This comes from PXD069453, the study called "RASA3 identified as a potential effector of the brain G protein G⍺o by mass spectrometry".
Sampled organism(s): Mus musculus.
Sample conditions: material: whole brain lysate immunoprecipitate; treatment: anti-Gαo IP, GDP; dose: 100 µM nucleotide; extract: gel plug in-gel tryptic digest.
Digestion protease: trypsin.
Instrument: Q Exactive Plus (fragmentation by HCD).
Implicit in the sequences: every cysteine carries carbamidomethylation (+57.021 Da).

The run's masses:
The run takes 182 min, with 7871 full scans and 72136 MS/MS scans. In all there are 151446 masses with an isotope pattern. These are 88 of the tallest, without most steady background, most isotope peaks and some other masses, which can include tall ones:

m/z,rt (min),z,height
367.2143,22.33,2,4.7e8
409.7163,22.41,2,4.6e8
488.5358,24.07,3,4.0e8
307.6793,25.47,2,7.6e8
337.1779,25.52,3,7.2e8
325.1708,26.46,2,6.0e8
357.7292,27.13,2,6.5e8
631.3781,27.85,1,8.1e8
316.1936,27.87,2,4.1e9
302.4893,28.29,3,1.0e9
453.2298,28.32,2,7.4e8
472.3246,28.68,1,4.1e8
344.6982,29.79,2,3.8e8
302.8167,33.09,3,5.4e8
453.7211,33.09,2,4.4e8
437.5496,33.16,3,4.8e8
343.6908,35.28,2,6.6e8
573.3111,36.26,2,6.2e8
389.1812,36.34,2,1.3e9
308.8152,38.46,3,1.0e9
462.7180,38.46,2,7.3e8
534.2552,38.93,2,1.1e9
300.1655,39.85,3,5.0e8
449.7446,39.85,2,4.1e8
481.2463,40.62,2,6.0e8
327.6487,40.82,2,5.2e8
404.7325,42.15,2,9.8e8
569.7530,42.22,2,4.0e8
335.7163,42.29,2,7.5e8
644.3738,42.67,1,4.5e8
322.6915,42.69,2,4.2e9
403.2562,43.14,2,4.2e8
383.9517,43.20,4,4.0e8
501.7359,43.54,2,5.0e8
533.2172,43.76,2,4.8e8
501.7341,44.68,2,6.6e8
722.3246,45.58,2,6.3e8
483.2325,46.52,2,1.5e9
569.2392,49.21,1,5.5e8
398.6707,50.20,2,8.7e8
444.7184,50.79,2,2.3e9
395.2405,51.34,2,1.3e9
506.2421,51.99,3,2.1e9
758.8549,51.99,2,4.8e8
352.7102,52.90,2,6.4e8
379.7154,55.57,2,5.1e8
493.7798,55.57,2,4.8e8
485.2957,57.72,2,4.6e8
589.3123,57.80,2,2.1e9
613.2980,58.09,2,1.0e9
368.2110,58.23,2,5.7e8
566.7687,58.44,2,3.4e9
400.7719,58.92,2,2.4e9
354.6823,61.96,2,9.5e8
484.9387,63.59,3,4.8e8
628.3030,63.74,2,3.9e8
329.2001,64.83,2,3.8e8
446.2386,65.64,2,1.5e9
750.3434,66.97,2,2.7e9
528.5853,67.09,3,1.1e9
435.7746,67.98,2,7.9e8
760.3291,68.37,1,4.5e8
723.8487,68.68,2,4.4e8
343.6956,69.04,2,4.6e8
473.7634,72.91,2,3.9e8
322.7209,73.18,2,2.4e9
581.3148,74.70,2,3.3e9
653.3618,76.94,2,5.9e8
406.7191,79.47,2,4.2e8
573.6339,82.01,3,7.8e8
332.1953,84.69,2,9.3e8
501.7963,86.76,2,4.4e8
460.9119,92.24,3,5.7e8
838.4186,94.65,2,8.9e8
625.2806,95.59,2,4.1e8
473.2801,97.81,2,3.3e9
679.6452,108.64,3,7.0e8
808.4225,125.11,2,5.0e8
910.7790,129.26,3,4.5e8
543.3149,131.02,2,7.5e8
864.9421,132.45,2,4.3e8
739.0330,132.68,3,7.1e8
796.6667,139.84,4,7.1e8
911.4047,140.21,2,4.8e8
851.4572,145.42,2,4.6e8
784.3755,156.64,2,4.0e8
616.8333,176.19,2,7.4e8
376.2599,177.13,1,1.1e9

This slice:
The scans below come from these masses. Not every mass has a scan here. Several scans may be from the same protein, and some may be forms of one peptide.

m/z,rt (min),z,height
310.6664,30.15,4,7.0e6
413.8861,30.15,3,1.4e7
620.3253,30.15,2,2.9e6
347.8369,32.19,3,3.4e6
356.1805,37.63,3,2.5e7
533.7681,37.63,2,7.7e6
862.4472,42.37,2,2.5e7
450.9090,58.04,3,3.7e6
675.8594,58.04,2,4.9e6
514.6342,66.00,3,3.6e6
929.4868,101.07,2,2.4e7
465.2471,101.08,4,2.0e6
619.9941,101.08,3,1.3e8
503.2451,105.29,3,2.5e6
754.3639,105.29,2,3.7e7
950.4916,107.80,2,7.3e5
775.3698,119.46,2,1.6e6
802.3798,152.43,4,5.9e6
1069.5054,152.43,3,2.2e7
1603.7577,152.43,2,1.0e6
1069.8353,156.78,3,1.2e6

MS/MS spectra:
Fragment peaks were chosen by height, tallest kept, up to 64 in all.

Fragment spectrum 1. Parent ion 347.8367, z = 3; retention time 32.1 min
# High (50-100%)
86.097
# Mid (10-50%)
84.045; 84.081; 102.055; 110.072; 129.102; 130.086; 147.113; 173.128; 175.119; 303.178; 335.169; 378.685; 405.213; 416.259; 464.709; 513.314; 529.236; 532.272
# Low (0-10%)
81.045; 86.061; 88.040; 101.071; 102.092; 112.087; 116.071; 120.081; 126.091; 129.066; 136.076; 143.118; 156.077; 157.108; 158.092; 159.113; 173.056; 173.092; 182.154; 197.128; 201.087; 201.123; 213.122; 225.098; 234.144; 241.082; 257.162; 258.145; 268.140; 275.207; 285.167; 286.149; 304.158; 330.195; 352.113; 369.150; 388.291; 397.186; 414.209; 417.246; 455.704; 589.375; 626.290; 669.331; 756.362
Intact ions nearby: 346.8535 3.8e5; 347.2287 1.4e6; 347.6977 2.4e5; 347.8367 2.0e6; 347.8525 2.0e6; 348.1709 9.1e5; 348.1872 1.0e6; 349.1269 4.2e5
Peak identities:
* 175.119 = y1 +R
* 304.158 = y2 +Q[+0.9840]
* 417.246 = y3 +L
* 532.272 = y4 +D
* 669.331 = y5 +H
* 335.169 = y5++
* 756.362 = y6 +S
* 378.685 = y6++
* 464.709 = y8++ +GD
* 157.108 = y1-H2O
* 158.092 = y1-NH3
* 286.149 = y2-H2O
* 455.704 = y8-H2O++
* 143.118 = a2
* 258.145 = a3
* 86.097 = immonium L/I
* 88.040 = immonium D
* 110.072 = immonium H
* 112.087 = immonium R-NH3
Best hit: LGDSHDLQ[+0.9840]R (likely)

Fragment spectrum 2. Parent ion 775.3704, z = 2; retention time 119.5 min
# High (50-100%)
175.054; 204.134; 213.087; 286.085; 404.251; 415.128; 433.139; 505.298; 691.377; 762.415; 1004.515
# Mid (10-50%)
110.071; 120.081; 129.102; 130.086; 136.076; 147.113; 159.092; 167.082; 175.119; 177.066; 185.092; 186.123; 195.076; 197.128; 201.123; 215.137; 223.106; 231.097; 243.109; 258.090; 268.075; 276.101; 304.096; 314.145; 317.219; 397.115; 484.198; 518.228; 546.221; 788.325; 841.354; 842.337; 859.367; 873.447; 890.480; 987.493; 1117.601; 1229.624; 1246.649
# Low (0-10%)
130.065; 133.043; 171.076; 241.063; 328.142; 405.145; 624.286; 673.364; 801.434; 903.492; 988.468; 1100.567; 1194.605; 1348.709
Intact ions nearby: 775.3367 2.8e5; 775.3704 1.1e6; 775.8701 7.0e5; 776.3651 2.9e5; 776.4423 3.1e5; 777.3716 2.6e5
Peak identities:
* 147.113 = y1 +K
* 204.134 = y2 +G
* 317.219 = y3 +L
* 404.251 = y4 +S
* 505.298 = y5 +T
* 691.377 = y6 +W
* 762.415 = y7 +A
* 890.480 = y8 +Q
* 1004.515 = y9 +N
* 1117.601 = y10 +L
* 1246.649 = y11 +E
* 304.096 = b2 +[+42.0106]-CT
* 433.139 = b3 +E
* 546.221 = b4 +L
* 788.325 = b6 +NQ
* 859.367 = b7 +A
* 129.102 = y1-H2O
* 130.086 = y1-NH3
* 186.123 = y2-H2O
* 673.364 = y6-H2O
* 873.447 = y8-NH3
* 987.493 = y9-NH3
* 1100.567 = y10-NH3
* 1229.624 = y11-NH3
* 286.085 = b2-H2O
* 415.128 = b3-H2O
* 841.354 = b7-H2O
* 842.337 = b7-NH3
* 175.054 = a1
* 276.101 = a2
* 405.145 = a3
* 518.228 = a4
* 201.123 = SL internal
* 213.087 = TE-H2O internal
* 231.097 = TE internal
* 243.109 = NQ internal
* 314.145 = NQA internal
* 133.043 = immonium C(cam)
* 159.092 = immonium W
Best hit: [+42.0106]-CTELNQAWTSLGK (very likely)

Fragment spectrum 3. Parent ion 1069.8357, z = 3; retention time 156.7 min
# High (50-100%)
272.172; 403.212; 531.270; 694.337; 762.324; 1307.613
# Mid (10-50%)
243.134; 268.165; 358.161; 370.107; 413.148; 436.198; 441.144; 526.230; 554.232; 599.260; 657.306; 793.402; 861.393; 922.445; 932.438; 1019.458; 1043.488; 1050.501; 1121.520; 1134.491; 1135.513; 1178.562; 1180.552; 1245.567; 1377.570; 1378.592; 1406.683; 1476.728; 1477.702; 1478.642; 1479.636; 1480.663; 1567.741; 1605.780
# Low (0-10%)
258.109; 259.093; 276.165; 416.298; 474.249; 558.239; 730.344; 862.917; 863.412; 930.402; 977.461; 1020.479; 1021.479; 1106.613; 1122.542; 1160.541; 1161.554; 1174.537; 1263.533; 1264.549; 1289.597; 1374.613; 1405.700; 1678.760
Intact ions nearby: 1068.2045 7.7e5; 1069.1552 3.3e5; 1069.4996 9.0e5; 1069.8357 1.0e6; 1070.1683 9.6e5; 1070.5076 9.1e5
Peak identities:
* 272.172 = y2 +PR
* 403.212 = y3 +M
* 474.249 = y4 +A
* 531.270 = y5 +G
* 694.337 = y6 +Y
* 793.402 = y7 +V
* 922.445 = y8 +E
* 1050.501 = y9 +Q
* 1178.562 = y10 +Q
* 1307.613 = y11 +Q[+0.9840]
* 1406.683 = y12 +V
* 1477.702 = y13 +A
* 1605.780 = y14 +Q
* 657.306 = b6
* 930.402 = b9 +SEG
* 1043.488 = b10 +L
* 1174.537 = b11 +M
* 1245.567 = b12 +A
* 1374.613 = b13 +E
* 1160.541 = y10-H2O
* 1161.554 = y10-NH3
* 1289.597 = y11-H2O
* 730.344 = y13-H2O++
* 243.134 = LE internal
* 258.109 = Q[+0.9840]Q internal
* 259.093 = EE internal
* 358.161 = EDL internal
Best hit: VAEDLESEGLMAEEVQAVQ[+0.9840]QQEVYGAMPR (near certain)

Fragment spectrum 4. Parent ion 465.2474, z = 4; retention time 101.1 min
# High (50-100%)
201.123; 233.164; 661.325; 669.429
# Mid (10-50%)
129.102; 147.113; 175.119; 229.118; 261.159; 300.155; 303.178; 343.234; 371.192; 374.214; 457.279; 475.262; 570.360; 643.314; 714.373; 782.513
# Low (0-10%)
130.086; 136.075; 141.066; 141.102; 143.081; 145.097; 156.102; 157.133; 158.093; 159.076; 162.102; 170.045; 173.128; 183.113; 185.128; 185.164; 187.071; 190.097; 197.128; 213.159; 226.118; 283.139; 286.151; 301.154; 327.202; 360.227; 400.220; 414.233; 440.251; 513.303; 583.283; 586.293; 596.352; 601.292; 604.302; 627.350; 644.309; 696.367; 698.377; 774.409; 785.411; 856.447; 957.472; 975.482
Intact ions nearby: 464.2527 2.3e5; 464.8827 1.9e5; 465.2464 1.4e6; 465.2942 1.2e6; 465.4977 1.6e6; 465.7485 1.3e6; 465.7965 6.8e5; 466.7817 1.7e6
Peak identities:
* 175.119 = y1 +R
* 303.178 = y2 +Q
* 374.214 = y3 +A
* 475.262 = y4 +T
* 604.302 = y5 +E
* 661.325 = y6 +G
* 774.409 = y7 +L
* 975.482 = y9 +NS
* 229.118 = b2 +DL
* 300.155 = b3 +A
* 371.192 = b4 +A
* 158.093 = y1-NH3
* 286.151 = y2-NH3
* 586.293 = y5-H2O
* 643.314 = y6-H2O
* 957.472 = y9-H2O
* 201.123 = a2
* 143.081 = AA internal
* 157.133 = LA-CO internal
* 159.076 = GE-CO internal
* 185.128 = LA internal
* 187.071 = GE internal
* 400.220 = GDKV internal
* 414.233 = LGDK internal
Best hit: DLAALGDKVNSLGETAQR (near certain)

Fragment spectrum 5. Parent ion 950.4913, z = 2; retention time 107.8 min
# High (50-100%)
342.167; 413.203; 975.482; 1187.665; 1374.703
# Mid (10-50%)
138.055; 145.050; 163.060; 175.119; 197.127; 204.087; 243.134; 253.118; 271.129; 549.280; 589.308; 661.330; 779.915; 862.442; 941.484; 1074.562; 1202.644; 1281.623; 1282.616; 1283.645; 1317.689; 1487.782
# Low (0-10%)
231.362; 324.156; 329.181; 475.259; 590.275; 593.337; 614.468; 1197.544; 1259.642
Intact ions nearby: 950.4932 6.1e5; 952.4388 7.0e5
Against scan 4, the neutral mass is about 42.01 Da heavier. The peaks in common include scan 4's y1, y4, y6 and y9. Moved by the same mass: that scan's b2 to 271.129, b3 to 342.167, b4 to 413.203.
Peak identities:
* 175.119 = y1 +R
* 475.259 = y4 +TAQ
* 661.330 = y6 +GE
* 975.482 = y9 +NSL
* 1074.562 = y10 +V
* 1202.644 = y11 +K
* 1317.689 = y12 +D
* 1374.703 = y13 +G
* 1487.782 = y14 +L
* 779.915 = y15++ +A
* 271.129 = b2 +[+42.0106]-DL
* 342.167 = b3 +A
* 413.203 = b4 +A
* 253.118 = b2-H2O
* 324.156 = b3-H2O
* 243.134 = a2
* 941.484 = prec-H2O++
Best hit: [+42.0106]-DLAALGDKVNSLGETAQR (likely)

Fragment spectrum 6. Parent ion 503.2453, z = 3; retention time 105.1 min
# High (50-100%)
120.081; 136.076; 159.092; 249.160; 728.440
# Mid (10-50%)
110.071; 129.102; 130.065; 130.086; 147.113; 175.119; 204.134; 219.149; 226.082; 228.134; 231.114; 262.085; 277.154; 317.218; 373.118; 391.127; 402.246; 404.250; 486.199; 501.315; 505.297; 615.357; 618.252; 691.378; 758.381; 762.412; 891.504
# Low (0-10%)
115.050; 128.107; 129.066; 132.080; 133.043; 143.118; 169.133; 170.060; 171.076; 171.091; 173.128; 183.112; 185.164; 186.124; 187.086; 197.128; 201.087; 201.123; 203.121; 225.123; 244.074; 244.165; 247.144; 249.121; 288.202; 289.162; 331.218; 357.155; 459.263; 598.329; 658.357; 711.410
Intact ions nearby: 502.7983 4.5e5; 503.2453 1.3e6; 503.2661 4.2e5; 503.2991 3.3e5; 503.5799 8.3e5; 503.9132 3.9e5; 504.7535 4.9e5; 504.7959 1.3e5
Against scan 2, this peptide measures about 42.01 Da lighter. Recurring here: scan 2's y1, y2, y3, y4, y5, y6 and y7. Moved by the same mass: scan 2's b2 to 262.085, b3 to 391.127.
Peak identities:
* 147.113 = y1 +K
* 204.134 = y2 +G
* 317.218 = y3 +L
* 404.250 = y4 +S
* 505.297 = y5 +T
* 691.378 = y6 +W
* 762.412 = y7 +A
* 262.085 = b2 +CT
* 391.127 = b3 +E
* 618.252 = b5 +LN
* 129.102 = y1-H2O
* 130.086 = y1-NH3
* 186.124 = y2-H2O
* 244.074 = b2-H2O
* 373.118 = b3-H2O
* 486.199 = b4-H2O
* 133.043 = a1
* 159.092 = immonium W
Best hit: CTELNQAWTSLGK (near certain)

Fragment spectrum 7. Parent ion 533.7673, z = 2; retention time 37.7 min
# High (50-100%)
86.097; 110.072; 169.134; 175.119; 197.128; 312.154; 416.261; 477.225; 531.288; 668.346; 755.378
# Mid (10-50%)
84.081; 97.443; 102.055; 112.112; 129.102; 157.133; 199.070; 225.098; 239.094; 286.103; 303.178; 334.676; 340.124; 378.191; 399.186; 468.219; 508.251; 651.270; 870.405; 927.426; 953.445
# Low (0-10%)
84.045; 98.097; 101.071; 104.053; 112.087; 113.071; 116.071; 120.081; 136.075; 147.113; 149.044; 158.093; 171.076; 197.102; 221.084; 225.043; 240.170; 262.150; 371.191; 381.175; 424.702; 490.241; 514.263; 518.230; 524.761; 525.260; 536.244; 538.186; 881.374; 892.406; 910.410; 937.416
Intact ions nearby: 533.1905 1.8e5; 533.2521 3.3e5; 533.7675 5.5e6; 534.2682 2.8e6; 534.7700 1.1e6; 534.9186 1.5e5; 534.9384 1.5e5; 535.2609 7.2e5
Peak identities:
* 175.119 = y1 +R
* 303.178 = y2 +Q
* 416.261 = y3 +L
* 531.288 = y4 +D
* 668.346 = y5 +H
* 334.676 = y5++
* 755.378 = y6 +S
* 378.191 = y6++
* 870.405 = y7 +D
* 927.426 = y8 +G
* 197.128 = b2 +[+26.0157]-LG
* 312.154 = b3 +D
* 399.186 = b4 +S
* 536.244 = b5 +H
* 651.270 = b6 +D
* 892.406 = b8 +LQ
* 158.093 = y1-NH3
* 514.263 = y4-NH3
* 381.175 = b4-H2O
* 518.230 = b5-H2O
* 112.112 = a1
* 169.134 = a2
* 371.191 = a4
* 508.251 = a5
* 524.761 = prec-H2O++
* 197.102 = SH-CO internal
* 225.098 = SH internal
* 340.124 = DSH internal
* 84.045 = immonium Q-NH3
* 86.097 = immonium L/I
* 101.071 = immonium Q
* 110.072 = immonium H
* 112.087 = immonium R-NH3
Best hit: [+26.0157]-LGDSHDLQR (very likely)

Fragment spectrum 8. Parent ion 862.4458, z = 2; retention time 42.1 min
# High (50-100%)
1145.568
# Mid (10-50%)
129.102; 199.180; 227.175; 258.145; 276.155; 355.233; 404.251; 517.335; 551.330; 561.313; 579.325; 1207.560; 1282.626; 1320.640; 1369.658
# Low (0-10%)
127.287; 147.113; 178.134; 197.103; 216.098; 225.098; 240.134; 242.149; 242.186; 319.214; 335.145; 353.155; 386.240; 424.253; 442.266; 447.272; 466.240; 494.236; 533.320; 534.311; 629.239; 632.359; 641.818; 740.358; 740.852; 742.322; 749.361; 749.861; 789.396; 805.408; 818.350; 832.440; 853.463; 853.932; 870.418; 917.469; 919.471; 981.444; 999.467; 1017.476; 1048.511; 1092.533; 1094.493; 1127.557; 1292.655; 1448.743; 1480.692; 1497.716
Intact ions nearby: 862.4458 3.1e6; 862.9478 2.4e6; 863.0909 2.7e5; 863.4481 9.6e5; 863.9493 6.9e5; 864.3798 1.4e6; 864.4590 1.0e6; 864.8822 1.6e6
Peak identities:
* 147.113 = y1 +K
* 276.155 = y2 +E
* 404.251 = y3 +K
* 517.335 = y4 +L
* 632.359 = y5 +D
* 832.440 = y7 +AE
* 919.471 = y8 +S
* 1048.511 = y9 +E
* 1145.568 = y10 +P
* 1282.626 = y11 +H
* 641.818 = y11++
* 1369.658 = y12 +S
* 1497.716 = y13 +Q
* 749.361 = y13++
* 227.175 = b2 +LI
* 355.233 = b3 +Q
* 442.266 = b4 +S
* 579.325 = b5 +H
* 1092.533 = b10
* 1207.560 = b11 +D
* 1320.640 = b12 +L
* 1448.743 = b13 +K
* 789.396 = b14++ +E
* 129.102 = y1-H2O
* 258.145 = y2-H2O
* 386.240 = y3-H2O
* 1127.557 = y10-H2O
* 1480.692 = y13-NH3
* 740.358 = y13-H2O++
* 740.852 = y13-NH3++
* 424.253 = b4-H2O
* 561.313 = b5-H2O
* 199.180 = a2
* 551.330 = a5
* 1292.655 = a12
* 853.932 = prec-NH3++
* 197.103 = SH-CO internal
* 216.098 = QS internal
* 225.098 = SH internal
* 242.149 = IQ internal
* 242.186 = LK internal
* 335.145 = QSH-H2O internal
* 353.155 = QSH internal
* 466.240 = IQSH internal
* 629.239 = PESAED internal
* 749.861 = y13++ iso1
Best hit: LIQSHPESAEDLKEK (near certain)

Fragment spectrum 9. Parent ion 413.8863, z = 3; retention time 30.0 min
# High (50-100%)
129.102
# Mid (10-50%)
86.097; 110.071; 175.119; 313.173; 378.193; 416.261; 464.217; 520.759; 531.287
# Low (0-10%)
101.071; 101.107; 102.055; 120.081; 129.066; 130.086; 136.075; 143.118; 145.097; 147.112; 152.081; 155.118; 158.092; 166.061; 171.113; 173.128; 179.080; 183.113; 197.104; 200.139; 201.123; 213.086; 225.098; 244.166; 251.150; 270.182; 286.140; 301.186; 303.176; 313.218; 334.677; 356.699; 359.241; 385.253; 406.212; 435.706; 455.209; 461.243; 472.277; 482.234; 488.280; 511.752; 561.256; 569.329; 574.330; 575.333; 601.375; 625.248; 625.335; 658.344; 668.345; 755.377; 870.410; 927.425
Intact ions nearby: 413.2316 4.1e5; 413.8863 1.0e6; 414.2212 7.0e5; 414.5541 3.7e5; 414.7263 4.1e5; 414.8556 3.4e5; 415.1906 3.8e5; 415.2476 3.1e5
Against scan 7, the neutral mass is about 173.12 Da heavier. The peaks in common include that scan's y3, y4, y5, y5++, y6, y6++, y7 and y8.
Peak identities:
* 175.119 = y1 +R
* 303.176 = y2 +Q
* 416.261 = y3 +L
* 531.287 = y4 +D
* 668.345 = y5 +H
* 334.677 = y5++
* 755.377 = y6 +S
* 378.193 = y6++
* 870.410 = y7 +D
* 435.706 = y7++
* 927.425 = y8 +G
* 464.217 = y8++
* 520.759 = y9++ +L
* 200.139 = b2 +AK
* 158.092 = y1-NH3
* 455.209 = y8-H2O++
* 511.752 = y9-H2O++
* 183.113 = b2-NH3
* 143.118 = LG-CO internal
* 171.113 = LG internal
* 197.104 = SH-CO internal
* 225.098 = SH internal
* 286.140 = LGD internal
* 86.097 = immonium L/I
* 101.071 = immonium Q
* 101.107 = immonium K
* 110.071 = immonium H
Best hit: AKLGDSHDLQR (near certain)

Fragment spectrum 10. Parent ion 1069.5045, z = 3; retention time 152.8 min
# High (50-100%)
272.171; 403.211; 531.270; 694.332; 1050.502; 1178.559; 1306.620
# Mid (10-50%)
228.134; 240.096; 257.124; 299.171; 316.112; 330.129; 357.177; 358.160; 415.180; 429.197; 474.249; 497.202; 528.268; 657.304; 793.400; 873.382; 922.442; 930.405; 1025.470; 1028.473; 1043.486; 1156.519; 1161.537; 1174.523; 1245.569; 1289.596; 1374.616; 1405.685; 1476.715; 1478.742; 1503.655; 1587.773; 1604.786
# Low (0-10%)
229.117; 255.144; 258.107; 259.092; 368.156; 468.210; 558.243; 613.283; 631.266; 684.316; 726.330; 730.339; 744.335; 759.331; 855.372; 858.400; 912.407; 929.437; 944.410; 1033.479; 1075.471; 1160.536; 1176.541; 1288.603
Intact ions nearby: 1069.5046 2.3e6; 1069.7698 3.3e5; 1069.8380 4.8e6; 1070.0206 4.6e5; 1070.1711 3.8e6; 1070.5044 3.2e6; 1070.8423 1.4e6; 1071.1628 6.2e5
Compared with scan 3, the neutral mass is about 0.99 Da lighter. Shared peaks include that scan's y3, y4, y5, y6, y7, y8, y9 and y10. Moved by the same mass: scan 3's y11 to 1306.620, y12 to 1405.685, y13 to 1476.715, y14 to 1604.786.
Peak identities:
* 272.171 = y2 +PR
* 403.211 = y3 +M
* 474.249 = y4 +A
* 531.270 = y5 +G
* 694.332 = y6 +Y
* 793.400 = y7 +V
* 922.442 = y8 +E
* 1050.502 = y9 +Q
* 1178.559 = y10 +Q
* 1306.620 = y11 +Q
* 1405.685 = y12 +V
* 1476.715 = y13 +A
* 1604.786 = y14 +Q
* 415.180 = b4
* 528.268 = b5 +L
* 657.304 = b6 +E
* 744.335 = b7 +S
* 873.382 = b8 +E
* 930.405 = b9 +G
* 1043.486 = b10 +L
* 1174.523 = b11 +M
* 1245.569 = b12 +A
* 1374.616 = b13 +E
* 1503.655 = b14 +E
* 255.144 = y2-NH3
* 229.117 = y4-NH3++
* 1033.479 = y9-NH3
* 1160.536 = y10-H2O
* 1161.537 = y10-NH3
* 1288.603 = y11-H2O
* 1289.596 = y11-NH3
* 1587.773 = y14-NH3
* 726.330 = b7-H2O
* 855.372 = b8-H2O
* 1025.470 = b10-H2O
* 1156.519 = b11-H2O
* 228.134 = VQ internal
* 240.096 = QE-H2O internal
* 257.124 = QQ internal
* 258.107 = QE internal
* 259.092 = EE internal
* 299.171 = VQA internal
* 316.112 = AED internal
* 330.129 = AEE internal
* 357.177 = EVQ internal
* 358.160 = EDL internal
* 429.197 = AEDL internal
Best hit: VAEDLESEGLMAEEVQAVQQQEVYGAMPR (near certain)

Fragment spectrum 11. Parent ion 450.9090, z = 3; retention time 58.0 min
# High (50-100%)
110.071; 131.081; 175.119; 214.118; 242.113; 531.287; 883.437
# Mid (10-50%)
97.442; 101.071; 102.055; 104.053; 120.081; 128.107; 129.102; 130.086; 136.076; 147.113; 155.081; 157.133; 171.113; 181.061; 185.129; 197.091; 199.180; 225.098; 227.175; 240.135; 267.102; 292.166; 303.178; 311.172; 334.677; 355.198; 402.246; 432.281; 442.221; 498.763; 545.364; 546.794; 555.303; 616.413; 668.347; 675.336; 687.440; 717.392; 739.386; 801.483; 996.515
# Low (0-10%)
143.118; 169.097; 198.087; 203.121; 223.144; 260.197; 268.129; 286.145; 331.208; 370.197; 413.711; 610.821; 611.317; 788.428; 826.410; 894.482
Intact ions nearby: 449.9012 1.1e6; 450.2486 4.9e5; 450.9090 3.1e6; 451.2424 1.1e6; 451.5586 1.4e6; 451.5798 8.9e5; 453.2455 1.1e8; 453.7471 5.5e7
Peak identities:
* 175.119 = y1 +R
* 303.178 = y2 +Q
* 402.246 = y3 +V
* 531.287 = y4 +E
* 668.347 = y5 +H
* 334.677 = y5++
* 739.386 = y6 +A
* 370.197 = y6++
* 826.410 = y7 +S
* 413.711 = y7++
* 883.437 = y8 +G
* 442.221 = y8++
* 996.515 = y9 +L
* 498.763 = y9++
* 555.303 = y10++ +L
* 242.113 = b2 +[+26.0157]-SQ
* 355.198 = b3 +L
* 546.794 = y10-NH3++
* 610.821 = y11-NH3++
* 214.118 = a2
* 143.118 = LG-CO internal
* 171.113 = LG internal
* 199.180 = LL-CO internal
* 227.175 = LL internal
* 101.071 = immonium Q
* 102.055 = immonium E
* 110.071 = immonium H
Best hit: [+26.0157]-SQLLGSAHEVQR (very likely)

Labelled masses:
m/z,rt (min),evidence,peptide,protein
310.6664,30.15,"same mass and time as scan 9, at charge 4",AKLGDSHDLQR,Sptan1
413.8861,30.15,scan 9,AKLGDSHDLQR,Sptan1
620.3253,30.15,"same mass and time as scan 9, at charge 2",AKLGDSHDLQR,Sptan1
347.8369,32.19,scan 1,LGDSHDLQ[+0.9840]R (uncertain),"Sptan1, if the peptide is right"
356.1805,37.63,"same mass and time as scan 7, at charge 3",[+26.0157]-LGDSHDLQR,Sptan1
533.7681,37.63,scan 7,[+26.0157]-LGDSHDLQR,Sptan1
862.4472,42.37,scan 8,LIQSHPESAEDLKEK,Sptan1
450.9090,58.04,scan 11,[+26.0157]-SQLLGSAHEVQR,Sptan1
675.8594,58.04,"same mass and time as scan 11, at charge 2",[+26.0157]-SQLLGSAHEVQR,Sptan1
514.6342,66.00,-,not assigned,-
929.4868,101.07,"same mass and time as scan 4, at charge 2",DLAALGDKVNSLGETAQR,Sptan1
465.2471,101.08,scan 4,DLAALGDKVNSLGETAQR,Sptan1
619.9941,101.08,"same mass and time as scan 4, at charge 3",DLAALGDKVNSLGETAQR,Sptan1
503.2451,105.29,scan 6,CTELNQAWTSLGK,Sptan1
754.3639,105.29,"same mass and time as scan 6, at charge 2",CTELNQAWTSLGK,Sptan1
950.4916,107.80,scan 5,[+42.0106]-DLAALGDKVNSLGETAQR (uncertain),"Sptan1, if the peptide is right"
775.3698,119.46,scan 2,[+42.0106]-CTELNQAWTSLGK,Sptan1
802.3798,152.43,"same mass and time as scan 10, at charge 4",VAEDLESEGLMAEEVQAVQQQEVYGAMPR,Sptan1
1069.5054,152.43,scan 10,VAEDLESEGLMAEEVQAVQQQEVYGAMPR,Sptan1
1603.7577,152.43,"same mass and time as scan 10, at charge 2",VAEDLESEGLMAEEVQAVQQQEVYGAMPR,Sptan1
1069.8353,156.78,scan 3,VAEDLESEGLMAEEVQAVQ[+0.9840]QQEVYGAMPR,Sptan1

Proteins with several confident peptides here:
- Scans 2, 3, 4, 6, 7, 8, 9, 10 and 11: 7 peptides of Spectrin alpha chain, non-erythrocytic 1 (Sptan1, P16546). These scans cover residues 1153-1181, 1226-1237, 1281-1326 and 1333-1343 of its 2472 residues. Scans 1 and 5 may belong here too.